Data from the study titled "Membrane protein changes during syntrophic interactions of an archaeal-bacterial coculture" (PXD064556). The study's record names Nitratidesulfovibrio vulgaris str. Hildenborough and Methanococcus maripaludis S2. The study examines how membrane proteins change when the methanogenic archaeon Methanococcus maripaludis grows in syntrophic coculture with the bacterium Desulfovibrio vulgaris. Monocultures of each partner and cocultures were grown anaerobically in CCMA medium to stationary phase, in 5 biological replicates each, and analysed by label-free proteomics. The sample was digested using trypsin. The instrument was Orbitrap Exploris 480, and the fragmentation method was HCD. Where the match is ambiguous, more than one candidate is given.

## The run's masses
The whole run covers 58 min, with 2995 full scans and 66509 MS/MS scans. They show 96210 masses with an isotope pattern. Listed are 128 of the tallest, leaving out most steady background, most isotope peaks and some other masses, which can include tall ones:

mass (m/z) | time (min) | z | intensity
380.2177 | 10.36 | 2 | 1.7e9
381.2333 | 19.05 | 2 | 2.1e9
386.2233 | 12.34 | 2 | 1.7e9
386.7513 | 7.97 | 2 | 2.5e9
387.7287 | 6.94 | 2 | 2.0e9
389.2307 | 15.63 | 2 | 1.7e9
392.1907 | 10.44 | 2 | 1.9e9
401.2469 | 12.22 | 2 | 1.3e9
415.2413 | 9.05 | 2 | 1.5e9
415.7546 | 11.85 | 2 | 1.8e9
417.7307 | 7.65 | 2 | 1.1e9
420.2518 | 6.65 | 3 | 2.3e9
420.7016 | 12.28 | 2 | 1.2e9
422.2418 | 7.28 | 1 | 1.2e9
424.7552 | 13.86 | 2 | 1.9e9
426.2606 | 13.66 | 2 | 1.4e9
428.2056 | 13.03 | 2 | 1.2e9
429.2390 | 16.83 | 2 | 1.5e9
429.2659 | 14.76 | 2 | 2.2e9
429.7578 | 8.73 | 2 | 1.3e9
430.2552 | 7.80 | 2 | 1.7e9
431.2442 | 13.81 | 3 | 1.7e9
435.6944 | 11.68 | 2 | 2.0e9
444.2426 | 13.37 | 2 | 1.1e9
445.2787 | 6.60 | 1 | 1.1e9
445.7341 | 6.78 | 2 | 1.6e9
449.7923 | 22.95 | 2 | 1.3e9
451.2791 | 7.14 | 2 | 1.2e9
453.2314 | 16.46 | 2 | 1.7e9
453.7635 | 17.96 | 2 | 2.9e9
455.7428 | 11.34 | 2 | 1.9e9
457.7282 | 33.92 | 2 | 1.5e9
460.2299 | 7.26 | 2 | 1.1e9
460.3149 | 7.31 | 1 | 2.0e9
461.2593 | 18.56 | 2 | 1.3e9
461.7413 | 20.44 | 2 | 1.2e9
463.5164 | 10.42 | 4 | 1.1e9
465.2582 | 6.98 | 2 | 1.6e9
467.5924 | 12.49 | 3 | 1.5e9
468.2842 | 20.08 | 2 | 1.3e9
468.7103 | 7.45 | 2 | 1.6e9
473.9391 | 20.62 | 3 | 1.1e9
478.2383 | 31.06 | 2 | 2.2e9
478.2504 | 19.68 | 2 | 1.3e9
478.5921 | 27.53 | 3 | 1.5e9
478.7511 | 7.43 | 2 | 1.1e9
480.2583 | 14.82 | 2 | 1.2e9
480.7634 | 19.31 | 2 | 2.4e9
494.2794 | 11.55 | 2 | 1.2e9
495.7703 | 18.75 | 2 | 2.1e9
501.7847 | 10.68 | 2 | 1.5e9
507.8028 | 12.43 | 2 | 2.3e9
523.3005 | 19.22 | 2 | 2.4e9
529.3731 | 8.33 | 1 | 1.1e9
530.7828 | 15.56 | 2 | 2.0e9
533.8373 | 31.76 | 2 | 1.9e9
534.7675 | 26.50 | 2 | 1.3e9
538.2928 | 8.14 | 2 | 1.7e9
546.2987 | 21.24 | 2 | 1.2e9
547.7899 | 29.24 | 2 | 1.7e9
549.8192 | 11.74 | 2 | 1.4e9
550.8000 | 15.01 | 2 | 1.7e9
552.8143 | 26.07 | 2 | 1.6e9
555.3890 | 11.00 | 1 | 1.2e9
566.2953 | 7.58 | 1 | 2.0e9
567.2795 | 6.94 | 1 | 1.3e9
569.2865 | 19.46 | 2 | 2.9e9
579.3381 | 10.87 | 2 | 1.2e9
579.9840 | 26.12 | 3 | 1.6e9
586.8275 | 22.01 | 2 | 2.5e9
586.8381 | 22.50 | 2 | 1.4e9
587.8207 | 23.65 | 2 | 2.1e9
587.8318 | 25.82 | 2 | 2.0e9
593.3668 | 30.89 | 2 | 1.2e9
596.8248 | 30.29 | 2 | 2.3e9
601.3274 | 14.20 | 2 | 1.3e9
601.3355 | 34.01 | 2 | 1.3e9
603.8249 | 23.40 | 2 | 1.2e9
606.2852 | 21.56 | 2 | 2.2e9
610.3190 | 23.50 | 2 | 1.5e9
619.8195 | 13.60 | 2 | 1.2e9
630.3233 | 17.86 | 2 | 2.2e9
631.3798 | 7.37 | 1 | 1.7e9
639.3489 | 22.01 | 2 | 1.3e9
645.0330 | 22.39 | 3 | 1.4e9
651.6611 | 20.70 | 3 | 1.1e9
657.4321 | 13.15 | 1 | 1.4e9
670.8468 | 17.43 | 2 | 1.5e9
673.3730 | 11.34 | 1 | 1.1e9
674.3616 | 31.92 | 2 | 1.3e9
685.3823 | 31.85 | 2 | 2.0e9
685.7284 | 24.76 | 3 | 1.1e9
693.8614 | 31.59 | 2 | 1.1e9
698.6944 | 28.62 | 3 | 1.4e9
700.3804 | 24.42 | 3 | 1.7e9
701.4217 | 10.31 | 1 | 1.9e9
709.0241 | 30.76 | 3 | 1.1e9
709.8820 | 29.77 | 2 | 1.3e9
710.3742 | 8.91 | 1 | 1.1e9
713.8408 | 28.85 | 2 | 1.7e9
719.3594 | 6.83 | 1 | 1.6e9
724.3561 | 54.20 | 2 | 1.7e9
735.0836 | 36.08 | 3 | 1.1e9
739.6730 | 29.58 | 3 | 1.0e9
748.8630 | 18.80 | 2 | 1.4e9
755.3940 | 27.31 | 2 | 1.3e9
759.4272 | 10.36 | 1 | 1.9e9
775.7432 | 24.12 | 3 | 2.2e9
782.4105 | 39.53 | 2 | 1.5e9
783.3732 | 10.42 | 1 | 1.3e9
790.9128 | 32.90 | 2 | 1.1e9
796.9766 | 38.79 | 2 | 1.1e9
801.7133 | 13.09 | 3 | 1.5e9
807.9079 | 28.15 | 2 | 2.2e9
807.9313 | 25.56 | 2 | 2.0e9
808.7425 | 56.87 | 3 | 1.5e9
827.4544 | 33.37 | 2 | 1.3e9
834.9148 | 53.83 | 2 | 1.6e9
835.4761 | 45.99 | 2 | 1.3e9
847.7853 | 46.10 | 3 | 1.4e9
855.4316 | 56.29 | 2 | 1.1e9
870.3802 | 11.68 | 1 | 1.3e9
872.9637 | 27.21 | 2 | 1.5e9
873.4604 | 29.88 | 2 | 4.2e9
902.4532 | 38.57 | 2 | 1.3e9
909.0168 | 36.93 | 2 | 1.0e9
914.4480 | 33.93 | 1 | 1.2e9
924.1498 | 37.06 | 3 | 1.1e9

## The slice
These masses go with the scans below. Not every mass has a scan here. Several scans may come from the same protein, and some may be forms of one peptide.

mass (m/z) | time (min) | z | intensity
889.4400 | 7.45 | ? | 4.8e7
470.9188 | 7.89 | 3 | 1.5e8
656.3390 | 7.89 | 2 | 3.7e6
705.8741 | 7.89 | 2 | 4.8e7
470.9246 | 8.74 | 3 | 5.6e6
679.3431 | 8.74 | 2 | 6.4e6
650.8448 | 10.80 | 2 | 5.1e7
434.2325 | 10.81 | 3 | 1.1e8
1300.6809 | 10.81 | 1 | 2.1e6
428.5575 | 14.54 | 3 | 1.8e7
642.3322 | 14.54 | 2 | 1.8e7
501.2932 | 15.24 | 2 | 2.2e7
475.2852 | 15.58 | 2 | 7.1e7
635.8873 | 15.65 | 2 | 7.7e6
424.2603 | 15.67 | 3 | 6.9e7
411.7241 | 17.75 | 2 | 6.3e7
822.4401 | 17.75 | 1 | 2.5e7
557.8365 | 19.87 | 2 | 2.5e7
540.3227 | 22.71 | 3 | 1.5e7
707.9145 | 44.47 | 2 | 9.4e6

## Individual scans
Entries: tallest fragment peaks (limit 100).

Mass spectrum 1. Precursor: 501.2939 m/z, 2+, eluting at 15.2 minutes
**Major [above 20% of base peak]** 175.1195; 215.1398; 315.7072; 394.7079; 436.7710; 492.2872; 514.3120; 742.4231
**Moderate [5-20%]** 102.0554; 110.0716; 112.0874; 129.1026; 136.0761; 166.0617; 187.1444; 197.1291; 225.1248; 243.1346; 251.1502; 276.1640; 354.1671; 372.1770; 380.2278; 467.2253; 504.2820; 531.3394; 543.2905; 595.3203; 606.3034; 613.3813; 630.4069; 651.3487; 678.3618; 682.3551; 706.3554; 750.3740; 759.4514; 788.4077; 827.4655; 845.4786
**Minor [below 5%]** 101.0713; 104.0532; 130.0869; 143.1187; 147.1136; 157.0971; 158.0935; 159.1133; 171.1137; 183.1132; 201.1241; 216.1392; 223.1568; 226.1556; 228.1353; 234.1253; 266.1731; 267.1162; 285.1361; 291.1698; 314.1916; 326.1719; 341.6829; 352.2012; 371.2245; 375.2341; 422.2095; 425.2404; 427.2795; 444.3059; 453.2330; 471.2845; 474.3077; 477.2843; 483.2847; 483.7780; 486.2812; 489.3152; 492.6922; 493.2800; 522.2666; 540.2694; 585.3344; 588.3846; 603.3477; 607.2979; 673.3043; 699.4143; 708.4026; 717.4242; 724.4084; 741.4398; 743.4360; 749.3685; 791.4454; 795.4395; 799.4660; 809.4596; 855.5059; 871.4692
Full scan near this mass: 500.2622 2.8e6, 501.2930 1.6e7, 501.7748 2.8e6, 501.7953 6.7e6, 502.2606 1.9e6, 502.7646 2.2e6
Annotation: 102.06 (a1) | 112.09 (imm(R-NH3)) | 158.09 (y1-NH3) | 175.12 (y1) | 183.11 (internal SI-H2O) | 201.12 (internal SI) | 215.14 (a2) | 225.12 (b2-H2O) | 243.13 (b2) | 266.17 (y4 2+) | 314.19 (y2-NH3) | 315.71 (y5 2+) | 354.17 (b3-H2O) | 371.22 (y6-H2O 2+) | 372.18 (b3) | 380.23 (y6 2+) | 427.28 (y3-NH3) | 436.77 (y7 2+) | 444.31 (y3) | 453.23 (b4-H2O) | 492.29 (precursor-H2O 2+) | 514.31 (y4-NH3) | 531.34 (y4) | 540.27 (b5-H2O) | 613.38 (y5-NH3) | 630.41 (y5) | 741.44 (y6-H2O) | 742.42 (y6-NH3) | 759.45 (y6) | 799.47 (a7) | 809.46 (b7-H2O) | 827.47 (b7) | 855.51 (y7-NH3)
Leading candidate: ELEVSIRR
Assignment confidence: 0.99
Probable second peptide in the scan: TIHFVETR, charge 2, m/z 501.78; its peaks: 352.20 (b3) | 504.28 (y4) | 651.35 (y5) | 788.41 (y6)

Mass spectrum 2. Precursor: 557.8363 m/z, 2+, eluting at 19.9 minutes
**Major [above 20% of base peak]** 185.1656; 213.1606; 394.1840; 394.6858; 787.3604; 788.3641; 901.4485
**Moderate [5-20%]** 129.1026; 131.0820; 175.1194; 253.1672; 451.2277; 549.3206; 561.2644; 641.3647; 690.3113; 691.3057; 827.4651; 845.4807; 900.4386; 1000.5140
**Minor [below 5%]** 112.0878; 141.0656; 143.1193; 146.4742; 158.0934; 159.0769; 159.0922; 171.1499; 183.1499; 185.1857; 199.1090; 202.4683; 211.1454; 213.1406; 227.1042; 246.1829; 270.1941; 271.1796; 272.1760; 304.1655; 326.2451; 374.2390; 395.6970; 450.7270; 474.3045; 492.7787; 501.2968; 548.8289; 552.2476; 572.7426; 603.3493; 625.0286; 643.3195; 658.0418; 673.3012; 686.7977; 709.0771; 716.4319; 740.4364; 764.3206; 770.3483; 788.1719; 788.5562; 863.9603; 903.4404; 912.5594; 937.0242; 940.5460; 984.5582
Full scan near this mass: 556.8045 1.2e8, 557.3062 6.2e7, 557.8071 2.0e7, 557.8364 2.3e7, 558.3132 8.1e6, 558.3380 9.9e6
Annotation: 112.09 (imm(R-NH3)) | 158.09 (y1-NH3) | 175.12 (y1) | 253.17 (b2-NH3) | 270.19 (b2) | 271.18 (y2-NH3) | 474.30 (y4) | 492.78 (y8-NH3 2+) | 501.30 (y8 2+) | 548.83 (precursor-H2O 2+) | 549.32 (precursor-NH3 2+) | 603.35 (y5) | 641.36 (b5) | 716.43 (y6) | 740.44 (b6) | 827.47 (b7) | 845.48 (y7) | 912.56 (a8) | 940.55 (b8) | 984.56 (y8-NH3)
Leading candidate: IRELEVSIR
Assignment confidence: 0.90
Probable second peptide in the scan: IVLPEGAEER, charge 2, m/z 556.81; its peaks: 213.16 (b2) | 304.17 (y2) | 326.25 (b3) | 561.26 (y5) | 690.31 (y6) | 787.36 (y7)

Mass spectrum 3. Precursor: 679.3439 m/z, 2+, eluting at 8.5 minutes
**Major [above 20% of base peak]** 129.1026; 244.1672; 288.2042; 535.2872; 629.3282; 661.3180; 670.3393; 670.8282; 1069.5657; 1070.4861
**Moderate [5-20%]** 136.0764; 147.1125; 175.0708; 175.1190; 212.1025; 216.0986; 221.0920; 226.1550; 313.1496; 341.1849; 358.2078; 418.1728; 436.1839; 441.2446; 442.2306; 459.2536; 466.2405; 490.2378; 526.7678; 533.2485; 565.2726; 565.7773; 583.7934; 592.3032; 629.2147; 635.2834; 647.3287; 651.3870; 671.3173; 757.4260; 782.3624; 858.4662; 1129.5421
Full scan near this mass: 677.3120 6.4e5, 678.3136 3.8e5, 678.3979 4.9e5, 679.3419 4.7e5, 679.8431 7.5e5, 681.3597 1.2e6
Annotation: no ion series assigned
Leading candidate: not identified

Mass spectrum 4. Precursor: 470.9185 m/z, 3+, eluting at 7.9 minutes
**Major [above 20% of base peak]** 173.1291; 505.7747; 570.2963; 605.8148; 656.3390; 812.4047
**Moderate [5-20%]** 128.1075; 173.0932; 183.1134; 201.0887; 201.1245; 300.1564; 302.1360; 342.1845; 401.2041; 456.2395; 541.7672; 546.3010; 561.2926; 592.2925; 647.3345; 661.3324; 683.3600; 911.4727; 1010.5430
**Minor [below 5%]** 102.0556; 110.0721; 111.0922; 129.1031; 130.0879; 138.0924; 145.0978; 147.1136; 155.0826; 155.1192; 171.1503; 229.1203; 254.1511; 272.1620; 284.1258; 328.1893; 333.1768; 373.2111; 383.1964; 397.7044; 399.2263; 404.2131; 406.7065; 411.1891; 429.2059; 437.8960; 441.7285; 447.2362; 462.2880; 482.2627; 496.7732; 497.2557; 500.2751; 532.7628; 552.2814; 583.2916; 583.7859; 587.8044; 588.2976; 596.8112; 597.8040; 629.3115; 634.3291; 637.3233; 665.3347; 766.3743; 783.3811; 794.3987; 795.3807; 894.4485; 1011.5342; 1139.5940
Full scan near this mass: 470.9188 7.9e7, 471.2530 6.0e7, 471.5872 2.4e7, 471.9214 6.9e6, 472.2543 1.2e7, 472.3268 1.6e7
Annotation: 102.06 (imm(E)) | 110.07 (imm(H)) | 129.10 (y1-H2O) | 130.09 (y1-NH3) | 145.10 (internal TA-CO) | 147.11 (y1) | 155.08 (internal TA-H2O) | 173.09 (internal TA) | 173.13 (a2) | 183.11 (b2-H2O) | 201.09 (internal AE) | 201.12 (b2) | 229.12 (internal EV) | 254.15 (b3-H2O) | 272.16 (b3) | 284.13 (internal TAE-H2O) | 300.16 (internal AEV) | 302.14 (internal TAE) | 328.19 (internal EVV) | 333.18 (y3) | 342.18 (y6 2+) | 373.21 (a4) | 383.20 (b4-H2O) | 397.70 (y7-H2O 2+) | 399.23 (internal AEVV) | 401.20 (b4) | 404.21 (y11 3+) | 406.71 (y7 2+) | 437.90 (y12 3+) | 447.24 (y8-H2O 2+) | 456.24 (y8 2+) | 482.26 (b5-H2O) | 496.77 (y9-H2O 2+) | 500.28 (b5) | 505.77 (y9 2+) | 546.30 (y5) | 561.29 (y10-H2O 2+) | 570.30 (y10 2+) | 596.81 (y11-H2O 2+) | 605.81 (y11 2+) | 647.33 (y12-H2O 2+) | 656.34 (y12 2+) | 683.36 (y6) | 794.40 (y7-H2O) | 795.38 (y7-NH3) | 812.40 (y7) | 894.45 (y8-NH3) | 911.47 (y8) | 1010.54 (y9) | 1139.59 (y10)
Leading candidate: VTAEVVEHGRGEK
Assignment confidence: 0.99

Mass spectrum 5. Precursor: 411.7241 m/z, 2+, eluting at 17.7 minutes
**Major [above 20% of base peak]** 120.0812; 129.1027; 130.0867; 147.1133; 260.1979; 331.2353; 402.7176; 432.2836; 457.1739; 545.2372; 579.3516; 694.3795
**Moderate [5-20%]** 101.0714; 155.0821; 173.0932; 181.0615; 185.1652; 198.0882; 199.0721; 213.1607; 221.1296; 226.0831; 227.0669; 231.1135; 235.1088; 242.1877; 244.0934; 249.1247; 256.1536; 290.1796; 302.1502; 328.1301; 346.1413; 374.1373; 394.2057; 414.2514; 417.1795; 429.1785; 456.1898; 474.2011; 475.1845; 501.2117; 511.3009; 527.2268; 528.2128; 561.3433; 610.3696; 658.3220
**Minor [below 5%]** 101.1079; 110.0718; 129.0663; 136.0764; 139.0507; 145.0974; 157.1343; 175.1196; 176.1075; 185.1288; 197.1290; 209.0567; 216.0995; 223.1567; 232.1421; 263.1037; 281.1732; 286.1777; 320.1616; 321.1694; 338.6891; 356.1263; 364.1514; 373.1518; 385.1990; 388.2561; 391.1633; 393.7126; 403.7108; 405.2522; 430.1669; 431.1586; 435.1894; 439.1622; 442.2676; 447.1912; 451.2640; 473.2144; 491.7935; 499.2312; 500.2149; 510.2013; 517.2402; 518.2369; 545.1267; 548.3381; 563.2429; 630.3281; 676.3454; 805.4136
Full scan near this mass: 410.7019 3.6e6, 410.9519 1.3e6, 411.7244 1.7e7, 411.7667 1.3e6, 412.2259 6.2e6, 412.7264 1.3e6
Annotation: 101.07 (a1) | 101.11 (imm(K)) | 120.08 (imm(F)) | 129.10 (y1-H2O) | 130.09 (y1-NH3) | 145.10 (internal TA-CO) | 147.11 (y1) | 155.08 (internal TA-H2O) | 157.13 (internal AL-CO) | 173.09 (internal TA) | 185.13 (internal AL) | 216.10 (a2) | 221.13 (internal FT-CO) | 226.08 (b2-H2O) | 227.07 (b2-NH3) | 231.11 (internal FT-H2O) | 235.11 (internal DF-CO) | 242.19 (y2-H2O) | 244.09 (b2) | 249.12 (internal FT) | 260.20 (y2) | 263.10 (internal DF) | 281.17 (y5-H2O 2+) | 286.18 (internal TAL) | 290.18 (y5 2+) | 302.15 (internal FTA-H2O) | 320.16 (internal FTA) | 331.24 (y3) | 338.69 (y6-H2O 2+) | 346.14 (internal DFT-H2O) | 364.15 (internal DFT) | 373.15 (b3-H2O) | 374.14 (b3-NH3) | 391.16 (b3) | 402.72 (precursor-H2O 2+) | 432.28 (y4) | 435.19 (internal DFTA) | 474.20 (b4-H2O) | 475.18 (b4-NH3) | 545.24 (b5-H2O) | 561.34 (y5-H2O) | 563.24 (b5) | 579.35 (y5) | 658.32 (b6-H2O) | 694.38 (y6)
Leading candidate: QDFTALK
Assignment confidence: 0.99

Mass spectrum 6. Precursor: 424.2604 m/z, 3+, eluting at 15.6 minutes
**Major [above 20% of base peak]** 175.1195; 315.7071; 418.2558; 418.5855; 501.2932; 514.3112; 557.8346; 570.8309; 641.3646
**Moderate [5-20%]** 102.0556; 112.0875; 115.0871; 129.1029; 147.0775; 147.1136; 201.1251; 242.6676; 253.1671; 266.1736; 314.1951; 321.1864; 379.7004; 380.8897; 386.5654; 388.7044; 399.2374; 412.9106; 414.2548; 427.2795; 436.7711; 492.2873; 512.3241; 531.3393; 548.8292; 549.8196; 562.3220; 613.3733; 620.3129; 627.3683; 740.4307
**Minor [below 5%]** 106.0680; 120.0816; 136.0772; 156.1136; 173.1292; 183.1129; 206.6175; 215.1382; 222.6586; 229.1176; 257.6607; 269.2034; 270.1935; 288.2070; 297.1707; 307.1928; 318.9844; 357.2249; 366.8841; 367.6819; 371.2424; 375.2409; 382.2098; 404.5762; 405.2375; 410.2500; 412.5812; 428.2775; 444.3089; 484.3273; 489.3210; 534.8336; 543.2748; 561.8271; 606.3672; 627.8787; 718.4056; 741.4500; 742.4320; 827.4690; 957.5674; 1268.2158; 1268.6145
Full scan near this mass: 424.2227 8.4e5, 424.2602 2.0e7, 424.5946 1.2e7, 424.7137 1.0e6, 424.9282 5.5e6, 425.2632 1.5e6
Compared with scan 2, the neutral mass is about 156.10 Da heavier. Shared peaks include that scan's b2, b5, b6, b7 and y1.
Annotation: 102.06 (imm(E)) | 112.09 (imm(R-NH3)) | 173.13 (internal SI-CO) | 175.12 (y1) | 183.11 (internal SI-H2O) | 201.13 (internal SI) | 222.66 (y3 2+) | 229.12 (internal EV) | 253.17 (b2-NH3) | 257.66 (y4-NH3 2+) | 266.17 (y4 2+) | 270.19 (b2) | 307.19 (y5-NH3 2+) | 314.20 (y2-NH3) | 315.71 (y5 2+) | 321.19 (b5 2+) | 357.22 (internal SIR) | 371.24 (a3) | 382.21 (b3-NH3) | 386.57 (y9 3+) | 399.24 (b3) | 405.24 (b7-H2O 2+) | 418.26 (precursor-H2O 3+) | 418.59 (precursor-NH3 3+) | 427.28 (y3-NH3) | 436.77 (y7 2+) | 444.31 (y3) | 484.33 (a4) | 492.29 (y8-H2O 2+) | 501.29 (y8 2+) | 512.32 (b4) | 514.31 (y4-NH3) | 531.34 (y4) | 548.83 (b9 2+) | 570.83 (y9-NH3 2+) | 613.37 (y5-NH3) | 641.36 (b5) | 740.43 (b6) | 741.45 (y6-H2O) | 742.43 (y6-NH3) | 827.47 (b7)
Leading candidate: IRELEVSIRR
Assignment confidence: 0.99

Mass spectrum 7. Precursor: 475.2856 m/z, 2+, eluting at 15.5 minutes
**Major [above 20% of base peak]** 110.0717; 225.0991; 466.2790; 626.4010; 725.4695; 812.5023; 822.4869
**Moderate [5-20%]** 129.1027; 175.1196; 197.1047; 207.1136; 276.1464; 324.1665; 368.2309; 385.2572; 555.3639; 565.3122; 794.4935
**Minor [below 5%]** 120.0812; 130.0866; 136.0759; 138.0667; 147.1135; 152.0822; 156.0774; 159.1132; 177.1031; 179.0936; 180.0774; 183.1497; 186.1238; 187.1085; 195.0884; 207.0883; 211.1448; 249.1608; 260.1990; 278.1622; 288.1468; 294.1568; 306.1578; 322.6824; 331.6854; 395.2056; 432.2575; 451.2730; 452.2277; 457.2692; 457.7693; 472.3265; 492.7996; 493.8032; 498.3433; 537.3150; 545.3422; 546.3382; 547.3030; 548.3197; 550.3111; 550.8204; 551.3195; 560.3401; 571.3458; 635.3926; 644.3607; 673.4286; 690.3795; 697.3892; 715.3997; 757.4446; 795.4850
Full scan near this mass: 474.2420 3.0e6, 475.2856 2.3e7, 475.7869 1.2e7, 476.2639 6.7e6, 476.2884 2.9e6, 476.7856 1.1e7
Annotation: 110.07 (imm(H)) | 159.11 (internal SV-CO) | 175.12 (y1) | 183.15 (internal LP-CO) | 187.11 (internal SV) | 197.10 (a2) | 207.09 (b2-H2O) | 211.14 (internal LP) | 225.10 (b2) | 306.16 (b3-H2O) | 322.68 (b7-H2O 2+) | 324.17 (b3) | 331.69 (b7 2+) | 368.23 (y3-NH3) | 385.26 (y3) | 395.21 (b4) | 452.23 (b5) | 466.28 (precursor-H2O 2+) | 498.34 (y4) | 537.32 (a6) | 547.30 (b6-H2O) | 555.36 (y5) | 565.31 (b6) | 626.40 (y6) | 644.36 (b7-H2O) | 725.47 (y7) | 757.44 (b8-H2O) | 794.49 (y8-H2O) | 812.50 (y8)
Leading candidate: HSVAGLPIR
Assignment confidence: 0.99

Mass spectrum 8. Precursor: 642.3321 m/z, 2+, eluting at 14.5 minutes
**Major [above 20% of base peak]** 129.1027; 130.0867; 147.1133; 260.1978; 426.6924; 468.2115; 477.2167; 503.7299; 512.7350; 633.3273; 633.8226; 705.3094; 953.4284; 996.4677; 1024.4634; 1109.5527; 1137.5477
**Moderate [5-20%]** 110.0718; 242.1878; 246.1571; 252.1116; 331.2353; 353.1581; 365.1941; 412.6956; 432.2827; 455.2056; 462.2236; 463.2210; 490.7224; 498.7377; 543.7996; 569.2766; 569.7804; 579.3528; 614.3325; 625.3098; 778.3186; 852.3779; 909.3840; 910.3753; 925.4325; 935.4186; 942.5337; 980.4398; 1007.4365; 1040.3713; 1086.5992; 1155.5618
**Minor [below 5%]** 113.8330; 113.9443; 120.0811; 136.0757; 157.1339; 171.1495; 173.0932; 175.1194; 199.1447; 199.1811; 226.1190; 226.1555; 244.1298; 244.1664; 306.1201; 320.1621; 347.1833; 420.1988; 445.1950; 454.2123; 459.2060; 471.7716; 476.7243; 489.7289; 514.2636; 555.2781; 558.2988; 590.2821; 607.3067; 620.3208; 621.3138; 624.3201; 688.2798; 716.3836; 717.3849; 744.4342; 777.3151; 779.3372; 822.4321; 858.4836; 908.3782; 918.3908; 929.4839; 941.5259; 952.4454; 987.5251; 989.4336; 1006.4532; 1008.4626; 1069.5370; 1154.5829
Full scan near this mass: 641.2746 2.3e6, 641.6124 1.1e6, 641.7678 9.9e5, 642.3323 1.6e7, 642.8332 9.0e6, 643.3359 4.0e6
Against scan 5, the neutral mass is about 461.22 Da heavier. Recurring here: scan 5's y1, y2, y3, y4 and y5. Moved by the same mass: that scan's b2 to 705.31 (b6 here), b3 to 852.38 (b7 here), b5 to 1024.46 (b9 here).
Annotation: 110.07 (imm(H)) | 120.08 (imm(F)) | 129.10 (y1-H2O) | 130.09 (y1-NH3) | 147.11 (y1) | 173.09 (internal TA) | 242.19 (y2-H2O) | 260.20 (y2) | 306.12 (b3) | 320.16 (internal FTA) | 331.24 (y3) | 353.16 (b6 2+) | 426.69 (b7 2+) | 432.28 (y4) | 445.20 (b4-NH3) | 462.22 (b4) | 468.21 (b8-H2O 2+) | 477.22 (b8 2+) | 503.73 (b9-H2O 2+) | 512.74 (b9 2+) | 558.30 (y9 2+) | 569.28 (b10 2+) | 569.78 (b10 2+ isotope) | 579.35 (y5) | 590.28 (b5) | 633.33 (precursor-H2O 2+) | 633.82 (precursor-NH3 2+) | 688.28 (b6-NH3) | 705.31 (b6) | 822.43 (y7) | 852.38 (b7) | 925.43 (a8) | 935.42 (b8-H2O) | 953.43 (b8) | 996.47 (a9) | 1006.45 (b9-H2O) | 1007.44 (b9-NH3) | 1024.46 (b9) | 1109.55 (a10) | 1137.55 (b10)
Leading candidate: [Gln->pyro-Glu]-QGHRQDFTALK
Assignment confidence: 0.99

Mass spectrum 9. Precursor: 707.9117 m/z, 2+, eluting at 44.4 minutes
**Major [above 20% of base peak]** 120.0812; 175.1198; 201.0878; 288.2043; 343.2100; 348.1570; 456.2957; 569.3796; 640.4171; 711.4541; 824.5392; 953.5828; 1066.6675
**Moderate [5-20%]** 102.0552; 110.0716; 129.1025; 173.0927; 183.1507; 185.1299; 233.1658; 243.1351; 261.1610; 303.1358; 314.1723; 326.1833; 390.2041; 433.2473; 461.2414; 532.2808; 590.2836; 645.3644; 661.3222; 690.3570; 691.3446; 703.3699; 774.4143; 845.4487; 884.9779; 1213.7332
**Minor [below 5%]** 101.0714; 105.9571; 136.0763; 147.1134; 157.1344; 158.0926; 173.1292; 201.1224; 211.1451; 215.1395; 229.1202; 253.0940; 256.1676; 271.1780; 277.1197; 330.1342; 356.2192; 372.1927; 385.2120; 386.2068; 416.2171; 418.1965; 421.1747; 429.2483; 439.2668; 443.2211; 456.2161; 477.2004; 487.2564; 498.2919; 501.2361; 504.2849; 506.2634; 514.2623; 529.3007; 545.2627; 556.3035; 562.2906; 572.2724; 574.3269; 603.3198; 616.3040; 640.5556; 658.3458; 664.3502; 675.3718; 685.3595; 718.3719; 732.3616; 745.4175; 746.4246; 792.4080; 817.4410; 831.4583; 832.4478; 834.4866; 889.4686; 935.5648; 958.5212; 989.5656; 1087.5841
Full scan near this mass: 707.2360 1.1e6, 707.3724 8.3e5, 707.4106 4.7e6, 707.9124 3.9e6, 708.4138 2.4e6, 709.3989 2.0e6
Annotation: 102.06 (imm(E)) | 120.08 (imm(F)) | 157.13 (internal LA-CO) | 158.09 (y1-NH3) | 173.09 (a2) | 175.12 (y1) | 183.15 (internal LP-CO) | 185.13 (internal LA) | 201.09 (b2) | 211.15 (internal LP) | 215.14 (internal LE-CO) | 233.17 (internal FL-CO) | 243.14 (internal LE) | 256.17 (internal LAA) | 261.16 (internal FL) | 277.12 (internal EF) | 314.17 (internal ELA) | 326.18 (y3-NH3) | 343.21 (y3) | 348.16 (b3) | 356.22 (internal LEL) | 372.19 (internal EFL-H2O) | 385.21 (internal ELAA) | 390.20 (internal EFL) | 433.25 (a4) | 439.27 (y4-NH3) | 456.30 (y4) | 461.24 (b4) | 562.29 (a5) | 569.38 (y5) | 572.27 (b5-H2O) | 590.28 (b5) | 640.42 (y6) | 675.37 (a6) | 685.36 (b6-H2O) | 703.37 (b6) | 711.45 (y7) | 774.41 (b7) | 824.54 (y8) | 845.45 (b8) | 935.56 (y9-H2O) | 953.58 (y9) | 958.52 (b9) | 1066.67 (y10) | 1213.73 (y11)
Leading candidate: AEFLELAAILPAR selected as M+1
Assignment confidence: 0.99

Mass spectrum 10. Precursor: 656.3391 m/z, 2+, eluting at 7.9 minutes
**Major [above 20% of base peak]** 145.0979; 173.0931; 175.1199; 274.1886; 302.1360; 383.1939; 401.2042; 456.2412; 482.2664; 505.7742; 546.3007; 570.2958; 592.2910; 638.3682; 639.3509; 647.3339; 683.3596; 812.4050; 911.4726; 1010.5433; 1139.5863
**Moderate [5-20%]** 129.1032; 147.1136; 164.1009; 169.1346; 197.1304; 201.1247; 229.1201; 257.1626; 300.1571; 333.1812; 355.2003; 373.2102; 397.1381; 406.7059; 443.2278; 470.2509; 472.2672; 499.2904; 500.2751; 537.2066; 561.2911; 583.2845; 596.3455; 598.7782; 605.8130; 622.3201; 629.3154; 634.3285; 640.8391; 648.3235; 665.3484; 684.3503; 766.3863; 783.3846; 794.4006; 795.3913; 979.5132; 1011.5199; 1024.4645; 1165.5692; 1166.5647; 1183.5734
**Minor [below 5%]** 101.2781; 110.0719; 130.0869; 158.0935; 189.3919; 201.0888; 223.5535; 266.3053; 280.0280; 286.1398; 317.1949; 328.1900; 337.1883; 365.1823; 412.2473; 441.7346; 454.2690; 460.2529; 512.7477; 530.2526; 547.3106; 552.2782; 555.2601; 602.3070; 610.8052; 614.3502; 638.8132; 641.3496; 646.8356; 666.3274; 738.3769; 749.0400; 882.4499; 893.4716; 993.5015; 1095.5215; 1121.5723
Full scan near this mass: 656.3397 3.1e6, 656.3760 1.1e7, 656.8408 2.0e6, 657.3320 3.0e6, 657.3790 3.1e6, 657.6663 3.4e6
Relative to scan 4, the neutral mass is about 99.07 Da lighter. The two peak together, so the shorter may have broken off the longer in the ion source. Shared peaks include scan 4's y7 2+, y8, y8 2+, y9, y9 2+, y10, y10 2+ and y11 2+. Moved by the same mass: scan 4's b3 to 173.09 (b2 here), b4 to 302.14 (b3 here), b5 to 401.20 (b4 here).
Annotation: 110.07 (imm(H)) | 129.10 (y1-H2O) | 130.09 (y1-NH3) | 145.10 (a2) | 147.11 (y1) | 173.09 (b2) | 201.09 (internal AE) | 201.12 (internal EV-CO) | 229.12 (internal EV) | 300.16 (internal AEV) | 302.14 (b3) | 328.19 (internal EVV) | 333.18 (y3) | 373.21 (a4) | 383.19 (b4-H2O) | 401.20 (b4) | 406.71 (y7 2+) | 456.24 (y8 2+) | 482.27 (b5-H2O) | 500.28 (b5) | 505.77 (y9 2+) | 546.30 (y5) | 561.29 (y10-H2O 2+) | 570.30 (y10 2+) | 583.28 (b11 2+) | 605.81 (y11 2+) | 629.32 (b6) | 647.33 (precursor-H2O 2+) | 665.35 (y6-H2O) | 666.33 (y6-NH3) | 683.36 (y6) | 738.38 (a7) | 766.39 (b7) | 794.40 (y7-H2O) | 812.41 (y7) | 893.47 (y8-H2O) | 911.47 (y8) | 1010.54 (y9) | 1121.57 (y10-H2O) | 1139.59 (y10) | 1165.57 (b11) | 1166.56 (b11 isotope)
Leading candidate: TAEVVEHGRGEK
Assignment confidence: 0.99

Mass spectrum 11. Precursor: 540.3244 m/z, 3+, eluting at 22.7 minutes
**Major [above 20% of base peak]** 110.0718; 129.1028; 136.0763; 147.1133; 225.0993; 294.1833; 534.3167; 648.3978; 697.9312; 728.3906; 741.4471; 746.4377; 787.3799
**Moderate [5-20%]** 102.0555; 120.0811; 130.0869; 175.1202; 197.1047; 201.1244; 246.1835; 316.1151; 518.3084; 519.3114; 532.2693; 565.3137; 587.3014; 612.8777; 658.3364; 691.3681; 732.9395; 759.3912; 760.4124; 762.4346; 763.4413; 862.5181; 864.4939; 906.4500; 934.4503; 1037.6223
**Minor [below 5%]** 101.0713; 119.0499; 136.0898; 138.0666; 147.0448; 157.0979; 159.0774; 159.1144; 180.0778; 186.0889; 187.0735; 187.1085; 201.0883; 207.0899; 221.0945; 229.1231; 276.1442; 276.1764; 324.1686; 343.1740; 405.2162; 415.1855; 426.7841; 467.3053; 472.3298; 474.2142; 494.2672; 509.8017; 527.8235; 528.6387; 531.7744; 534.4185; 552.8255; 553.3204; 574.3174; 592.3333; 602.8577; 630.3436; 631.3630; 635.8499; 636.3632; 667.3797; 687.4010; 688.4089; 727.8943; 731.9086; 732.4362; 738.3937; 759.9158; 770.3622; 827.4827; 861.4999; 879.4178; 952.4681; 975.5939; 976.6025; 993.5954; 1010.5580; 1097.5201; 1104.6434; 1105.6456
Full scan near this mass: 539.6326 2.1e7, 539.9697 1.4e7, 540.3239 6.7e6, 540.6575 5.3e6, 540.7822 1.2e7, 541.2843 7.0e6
Relative to scan 7, the neutral mass is about 669.39 Da heavier. Shared peaks include scan 7's b2, b3, b6 and y1.
Annotation: 102.06 (imm(E)) | 110.07 (imm(H)) | 159.11 (internal SV-CO) | 175.12 (y1) | 187.11 (internal SV) | 197.10 (a2) | 207.09 (b2-H2O) | 225.10 (b2) | 324.17 (b3) | 472.33 (y4) | 509.80 (b10 2+) | 519.31 (y9-NH3 2+) | 527.82 (y9 2+) | 534.32 (precursor-H2O 3+) | 565.31 (b6) | 574.32 (b11 2+) | 612.88 (y11 2+) | 648.40 (y12 2+) | 687.40 (b13 2+) | 688.41 (y6) | 697.93 (y13 2+) | 732.44 (y14-H2O 2+) | 732.94 (y14-NH3 2+) | 741.45 (y14 2+) | 827.48 (y7-NH3) | 1037.62 (y9-NH3)
Leading candidate: HSVAGLPIRSELIAR
Assignment confidence: 0.99
Probable second peptide in the scan: RADMLAEFK, charge 2, m/z 540.78; its peaks: 147.11 (y1) | 294.18 (y2) | 343.17 (b3) | 474.21 (b4) | 494.27 (y4) | 587.30 (b5) | 658.34 (b6) | 738.39 (y6) | 787.38 (b7) | 934.45 (b8)

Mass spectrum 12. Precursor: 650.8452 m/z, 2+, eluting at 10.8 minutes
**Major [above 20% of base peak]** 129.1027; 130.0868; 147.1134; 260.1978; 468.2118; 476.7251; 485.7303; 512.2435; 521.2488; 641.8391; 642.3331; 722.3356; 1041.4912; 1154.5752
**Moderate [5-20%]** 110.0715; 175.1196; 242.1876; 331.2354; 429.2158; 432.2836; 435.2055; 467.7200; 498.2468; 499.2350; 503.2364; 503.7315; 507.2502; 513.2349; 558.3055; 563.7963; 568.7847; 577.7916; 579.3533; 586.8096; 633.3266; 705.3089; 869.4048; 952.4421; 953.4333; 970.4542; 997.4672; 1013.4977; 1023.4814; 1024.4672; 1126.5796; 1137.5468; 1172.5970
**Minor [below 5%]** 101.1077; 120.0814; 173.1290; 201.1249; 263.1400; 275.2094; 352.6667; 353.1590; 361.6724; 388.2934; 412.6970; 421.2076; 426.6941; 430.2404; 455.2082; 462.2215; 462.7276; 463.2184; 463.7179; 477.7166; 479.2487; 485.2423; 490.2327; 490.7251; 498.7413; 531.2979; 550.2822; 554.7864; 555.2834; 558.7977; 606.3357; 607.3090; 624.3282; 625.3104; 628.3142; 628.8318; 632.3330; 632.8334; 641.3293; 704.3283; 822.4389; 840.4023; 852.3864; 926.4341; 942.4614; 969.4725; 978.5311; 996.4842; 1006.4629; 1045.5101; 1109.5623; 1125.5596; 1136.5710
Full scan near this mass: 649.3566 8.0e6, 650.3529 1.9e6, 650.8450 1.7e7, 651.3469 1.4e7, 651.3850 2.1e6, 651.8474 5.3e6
Relative to scan 8, this peptide measures about 17.03 Da heavier. The peaks in common include that scan's y1, y2, y3, y4, y5, y7 and y9 2+. Shifted by that mass, divided by the ion's charge: that scan's b4 to 479.25, b5 to 607.31, b6 to 722.34, b6 2+ to 361.67, b7 to 869.40.
Annotation: 101.11 (imm(K)) | 110.07 (imm(H)) | 120.08 (imm(F)) | 129.10 (y1-H2O) | 130.09 (y1-NH3) | 147.11 (y1) | 242.19 (y2-H2O) | 260.20 (y2) | 331.24 (y3) | 352.67 (b6-H2O 2+) | 353.16 (b6-NH3 2+) | 361.67 (b6 2+) | 426.69 (b7-NH3 2+) | 432.28 (y4) | 435.21 (b7 2+) | 462.22 (b4-NH3) | 476.73 (b8-H2O 2+) | 479.25 (b4) | 485.73 (b8 2+) | 512.24 (b9-H2O 2+) | 521.25 (b9 2+) | 558.31 (y9 2+) | 568.78 (b10-H2O 2+) | 577.79 (b10 2+) | 579.35 (y5) | 586.81 (y10 2+) | 607.31 (b5) | 641.84 (precursor-H2O 2+) | 642.33 (precursor-NH3 2+) | 704.33 (b6-H2O) | 705.31 (b6-NH3) | 722.34 (b6) | 822.44 (y7) | 852.39 (b7-NH3) | 869.40 (b7) | 942.46 (a8) | 952.44 (b8-H2O) | 953.43 (b8-NH3) | 970.45 (b8) | 1013.50 (a9) | 1023.48 (b9-H2O) | 1024.47 (b9-NH3) | 1041.49 (b9) | 1126.58 (a10) | 1136.57 (b10-H2O) | 1137.55 (b10-NH3) | 1154.58 (b10)
Leading candidate: QGHRQDFTALK
Assignment confidence: 0.99

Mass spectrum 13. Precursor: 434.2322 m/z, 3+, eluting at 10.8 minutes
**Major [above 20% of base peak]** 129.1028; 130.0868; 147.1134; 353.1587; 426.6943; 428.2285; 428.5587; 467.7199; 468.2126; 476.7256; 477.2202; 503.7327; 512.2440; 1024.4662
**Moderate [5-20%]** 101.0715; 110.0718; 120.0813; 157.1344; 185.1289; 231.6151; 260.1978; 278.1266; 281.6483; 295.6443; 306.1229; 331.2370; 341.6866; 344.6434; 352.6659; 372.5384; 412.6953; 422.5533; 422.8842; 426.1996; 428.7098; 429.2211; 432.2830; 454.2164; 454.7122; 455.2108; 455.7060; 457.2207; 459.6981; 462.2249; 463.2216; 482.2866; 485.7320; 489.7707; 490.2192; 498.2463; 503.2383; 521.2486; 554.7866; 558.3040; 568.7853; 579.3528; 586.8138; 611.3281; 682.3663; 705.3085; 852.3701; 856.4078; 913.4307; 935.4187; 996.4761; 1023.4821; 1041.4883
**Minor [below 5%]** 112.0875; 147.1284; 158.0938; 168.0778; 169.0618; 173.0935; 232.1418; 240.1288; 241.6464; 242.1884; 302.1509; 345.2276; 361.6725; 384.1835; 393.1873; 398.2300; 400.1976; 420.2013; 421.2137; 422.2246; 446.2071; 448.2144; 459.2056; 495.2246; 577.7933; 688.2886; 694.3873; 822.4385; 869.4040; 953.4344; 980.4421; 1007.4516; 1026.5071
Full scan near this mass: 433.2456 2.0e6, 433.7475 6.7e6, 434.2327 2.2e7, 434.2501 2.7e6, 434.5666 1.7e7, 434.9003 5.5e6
The same neutral mass as scan 12, at another charge and at about the same time. The peaks in common include scan 12's y1, y2, y3, y4, y5, y7, y9 2+ and y10 2+.
Annotation: 101.07 (a1) | 110.07 (imm(H)) | 112.09 (imm(R-NH3)) | 120.08 (imm(F)) | 129.10 (y1-H2O) | 130.09 (y1-NH3) | 147.11 (y1) | 157.13 (internal AL-CO) | 158.09 (a2) | 168.08 (b2-H2O) | 169.06 (b2-NH3) | 173.09 (internal TA) | 185.13 (internal AL) | 231.62 (b4-NH3 2+) | 240.13 (b4 2+) | 242.19 (y2-H2O) | 260.20 (y2) | 295.64 (b5-NH3 2+) | 306.12 (b3-NH3) | 331.24 (y3) | 352.67 (b6-H2O 2+) | 353.16 (b6-NH3 2+) | 361.67 (b6 2+) | 372.54 (y9 3+) | 400.20 (internal RQD) | 422.22 (internal HRQ) | 426.20 (b7-H2O 2+) | 426.69 (b7-NH3 2+) | 428.23 (precursor-H2O 3+) | 428.56 (precursor-NH3 3+) | 432.28 (y4) | 462.22 (b4-NH3) | 476.73 (b8-H2O 2+) | 477.22 (b8-NH3 2+) | 485.73 (b8 2+) | 489.77 (y8 2+) | 512.24 (b9-H2O 2+) | 521.25 (b9 2+) | 558.30 (y9 2+) | 568.79 (b10-H2O 2+) | 577.79 (b10 2+) | 579.35 (y5) | 586.81 (y10 2+) | 694.39 (y6) | 705.31 (b6-NH3) | 822.44 (y7) | 852.37 (b7-NH3) | 869.40 (b7) | 953.43 (b8-NH3) | 1023.48 (b9-H2O) | 1024.47 (b9-NH3) | 1041.49 (b9)
Leading candidate: QGHRQDFTALK
Assignment confidence: 0.99

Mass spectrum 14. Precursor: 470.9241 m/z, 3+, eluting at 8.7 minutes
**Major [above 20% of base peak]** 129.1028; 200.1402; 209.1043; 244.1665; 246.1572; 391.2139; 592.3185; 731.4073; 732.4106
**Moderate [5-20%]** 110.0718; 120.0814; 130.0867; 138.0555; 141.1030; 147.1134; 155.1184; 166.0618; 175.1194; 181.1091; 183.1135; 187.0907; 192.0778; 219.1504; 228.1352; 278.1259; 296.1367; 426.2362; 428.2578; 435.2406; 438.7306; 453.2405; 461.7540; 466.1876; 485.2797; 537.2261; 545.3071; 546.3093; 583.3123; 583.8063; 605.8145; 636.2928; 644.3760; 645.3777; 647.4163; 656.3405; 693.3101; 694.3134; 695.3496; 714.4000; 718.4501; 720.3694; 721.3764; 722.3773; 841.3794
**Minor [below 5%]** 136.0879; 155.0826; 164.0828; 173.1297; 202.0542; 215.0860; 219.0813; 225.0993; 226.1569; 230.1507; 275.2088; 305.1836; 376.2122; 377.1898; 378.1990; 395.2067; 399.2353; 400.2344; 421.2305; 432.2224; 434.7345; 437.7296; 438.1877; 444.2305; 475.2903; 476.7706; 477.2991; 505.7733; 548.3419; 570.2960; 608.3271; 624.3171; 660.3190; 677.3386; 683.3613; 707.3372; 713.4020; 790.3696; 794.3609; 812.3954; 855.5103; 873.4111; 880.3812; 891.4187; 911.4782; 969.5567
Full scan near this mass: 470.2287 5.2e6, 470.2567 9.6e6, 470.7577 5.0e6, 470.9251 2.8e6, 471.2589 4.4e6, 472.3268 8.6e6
Same precursor as scan 4. Shared peaks include that scan's y5, y6, y7, y8, y9 2+, y10 2+, y11 2+ and y12 2+.
Annotation: 110.07 (imm(H)) | 129.10 (y1-H2O) | 130.09 (y1-NH3) | 147.11 (y1) | 173.13 (a2) | 183.11 (b2-H2O) | 244.17 (a3) | 505.77 (y9 2+) | 546.31 (y5) | 570.30 (y10 2+) | 605.81 (y11 2+) | 656.34 (y12 2+) | 683.36 (y6) | 812.40 (y7) | 911.48 (y8)
Leading candidate: VTAEVVEHGRGEK
Assignment confidence: 0.90

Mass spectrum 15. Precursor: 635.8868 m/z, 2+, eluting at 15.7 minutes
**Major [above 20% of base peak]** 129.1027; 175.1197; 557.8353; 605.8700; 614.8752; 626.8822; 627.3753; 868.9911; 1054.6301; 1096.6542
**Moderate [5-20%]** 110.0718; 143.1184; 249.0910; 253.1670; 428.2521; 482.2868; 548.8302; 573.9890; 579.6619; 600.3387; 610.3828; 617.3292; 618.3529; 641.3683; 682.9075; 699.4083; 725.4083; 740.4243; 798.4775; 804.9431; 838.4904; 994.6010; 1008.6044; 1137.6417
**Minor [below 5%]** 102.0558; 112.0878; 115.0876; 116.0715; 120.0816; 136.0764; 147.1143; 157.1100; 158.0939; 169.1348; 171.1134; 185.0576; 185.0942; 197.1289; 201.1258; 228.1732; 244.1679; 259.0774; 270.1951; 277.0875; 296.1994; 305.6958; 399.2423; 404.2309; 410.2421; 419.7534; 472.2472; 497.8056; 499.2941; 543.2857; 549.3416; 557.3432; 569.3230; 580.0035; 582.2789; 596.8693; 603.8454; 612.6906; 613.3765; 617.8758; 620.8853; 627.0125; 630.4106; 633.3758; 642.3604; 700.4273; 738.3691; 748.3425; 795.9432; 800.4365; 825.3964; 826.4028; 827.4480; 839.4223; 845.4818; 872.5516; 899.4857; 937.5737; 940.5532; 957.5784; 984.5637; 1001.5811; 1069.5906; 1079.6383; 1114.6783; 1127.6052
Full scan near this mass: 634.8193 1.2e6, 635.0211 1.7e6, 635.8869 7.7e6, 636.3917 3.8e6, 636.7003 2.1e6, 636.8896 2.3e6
The same neutral mass as scan 6, at another charge and at about the same time. Recurring here: scan 6's b2, b3, b5, b6, b9 2+ and y1.
Annotation: 102.06 (imm(E)) | 112.09 (imm(R-NH3)) | 157.11 (y1-H2O) | 158.09 (y1-NH3) | 175.12 (y1) | 253.17 (b2-NH3) | 270.20 (b2) | 399.24 (b3) | 428.25 (y7-NH3 2+) | 548.83 (b9 2+) | 613.38 (y5-NH3) | 626.88 (precursor-H2O 2+) | 627.38 (precursor-NH3 2+) | 630.41 (y5) | 641.37 (b5) | 740.42 (b6) | 872.55 (y7) | 940.55 (b8) | 984.56 (y8-NH3) | 1001.58 (y8) | 1079.64 (b9-NH3) | 1096.65 (b9)
Leading candidate: IRELEVSIRR
Assignment confidence: 0.99
Probable second peptide in the scan: AVKEDVKEAVLDKGLHR, charge 3, m/z 636.37; its peaks: 171.11 (b2) | 482.29 (y4) | 610.38 (y5) | 725.41 (y6) | 838.49 (y7) | 899.49 (b8) | 1008.60 (y9) | 1069.59 (b10) | 1137.64 (y10)

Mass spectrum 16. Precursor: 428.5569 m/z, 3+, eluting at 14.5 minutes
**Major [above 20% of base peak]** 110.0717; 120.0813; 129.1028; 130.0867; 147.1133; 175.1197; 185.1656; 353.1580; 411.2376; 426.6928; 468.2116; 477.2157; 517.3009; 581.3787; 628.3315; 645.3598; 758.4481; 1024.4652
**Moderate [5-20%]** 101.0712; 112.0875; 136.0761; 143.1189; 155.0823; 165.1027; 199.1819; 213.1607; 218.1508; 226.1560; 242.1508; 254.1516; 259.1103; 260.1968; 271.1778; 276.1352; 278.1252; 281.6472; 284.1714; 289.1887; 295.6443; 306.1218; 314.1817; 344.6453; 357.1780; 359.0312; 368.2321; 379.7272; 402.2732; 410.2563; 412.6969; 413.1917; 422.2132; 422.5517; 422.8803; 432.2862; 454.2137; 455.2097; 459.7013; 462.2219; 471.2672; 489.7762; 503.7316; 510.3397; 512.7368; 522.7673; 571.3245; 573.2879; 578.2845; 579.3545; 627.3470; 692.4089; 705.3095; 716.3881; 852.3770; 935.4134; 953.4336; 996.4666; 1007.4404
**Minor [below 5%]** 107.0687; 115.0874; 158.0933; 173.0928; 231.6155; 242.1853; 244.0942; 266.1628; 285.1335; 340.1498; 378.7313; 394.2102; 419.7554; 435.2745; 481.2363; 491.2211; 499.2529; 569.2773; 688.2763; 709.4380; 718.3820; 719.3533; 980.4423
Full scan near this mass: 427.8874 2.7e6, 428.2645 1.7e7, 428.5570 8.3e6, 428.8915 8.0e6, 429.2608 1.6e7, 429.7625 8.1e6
Same neutral mass as scan 8, in a different charge state and at about the same time. Shared peaks include scan 8's b8 2+, b9, b9 2+, b10 2+, y1, y2, y4 and y5.
Annotation: 101.07 (imm(Q)) | 110.07 (imm(H)) | 112.09 (imm(R-NH3)) | 120.08 (imm(F)) | 129.10 (y1-H2O) | 130.09 (y1-NH3) | 147.11 (y1) | 231.62 (b4 2+) | 242.19 (y2-H2O) | 260.20 (y2) | 278.13 (a3) | 295.64 (b5 2+) | 306.12 (b3) | 344.65 (b6-NH3 2+) | 353.16 (b6 2+) | 422.55 (precursor-H2O 3+) | 422.88 (precursor-NH3 3+) | 426.69 (b7 2+) | 432.29 (y4) | 462.22 (b4) | 468.21 (b8-H2O 2+) | 477.22 (b8 2+) | 489.78 (y8 2+) | 503.73 (b9-H2O 2+) | 512.74 (b9 2+) | 569.28 (b10 2+) | 579.35 (y5) | 688.28 (b6-NH3) | 705.31 (b6) | 852.38 (b7) | 935.41 (b8-H2O) | 953.43 (b8) | 996.47 (a9) | 1007.44 (b9-NH3) | 1024.47 (b9)
Leading candidate: [Gln->pyro-Glu]-QGHRQDFTALK
Assignment confidence: 0.99
Probable second peptide in the scan: VLQDLAAK, charge 2, m/z 429.26; its peaks: 213.16 (b2) | 218.15 (y2) | 289.19 (y3) | 402.27 (y4) | 517.30 (y5) | 645.36 (y6) | 758.45 (y7)

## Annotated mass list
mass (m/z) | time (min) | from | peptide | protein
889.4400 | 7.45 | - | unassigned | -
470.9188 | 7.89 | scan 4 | VTAEVVEHGRGEK | rplU
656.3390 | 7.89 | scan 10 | TAEVVEHGRGEK | rplU
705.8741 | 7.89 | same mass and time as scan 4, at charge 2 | VTAEVVEHGRGEK | rplU
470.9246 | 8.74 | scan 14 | VTAEVVEHGRGEK | rplU
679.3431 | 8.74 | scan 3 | unassigned | -
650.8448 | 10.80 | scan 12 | QGHRQDFTALK | rplU
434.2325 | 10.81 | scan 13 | QGHRQDFTALK | rplU
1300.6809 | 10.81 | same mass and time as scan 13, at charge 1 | QGHRQDFTALK | rplU
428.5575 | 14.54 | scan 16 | [Gln->pyro-Glu]-QGHRQDFTALK | rplU
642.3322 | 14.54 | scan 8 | [Gln->pyro-Glu]-QGHRQDFTALK | rplU
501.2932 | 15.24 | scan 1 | ELEVSIRR | DafA protein (Q72AW5)
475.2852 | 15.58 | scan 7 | HSVAGLPIR | DafA protein (Q72AW5)
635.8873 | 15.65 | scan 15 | IRELEVSIRR | DafA protein (Q72AW5)
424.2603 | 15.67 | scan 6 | IRELEVSIRR | DafA protein (Q72AW5)
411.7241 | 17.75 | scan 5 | QDFTALK | rplU
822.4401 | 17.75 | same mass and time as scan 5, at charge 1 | QDFTALK | rplU
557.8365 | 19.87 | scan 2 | IRELEVSIR | DafA protein (Q72AW5)
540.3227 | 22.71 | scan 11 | HSVAGLPIRSELIAR | DafA protein (Q72AW5)
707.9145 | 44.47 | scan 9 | AEFLELAAILPAR selected as M+1 | DafA protein (Q72AW5)

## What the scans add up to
- Scans 1, 2, 6, 7, 9, 11 and 15: 6 peptides of DafA protein (DVU_1875, Q72AW5, Nitratidesulfovibrio vulgaris). These scans cover residues 5-32 and 96-105 of its 105 residues.
- Scans 4, 5, 8, 10, 12, 13, 14 and 16: 4 peptides of Large ribosomal subunit protein bL21 (rplU, Q72DK2, Nitratidesulfovibrio vulgaris). These scans cover residues 58-70 and 86-96 of its 102 residues.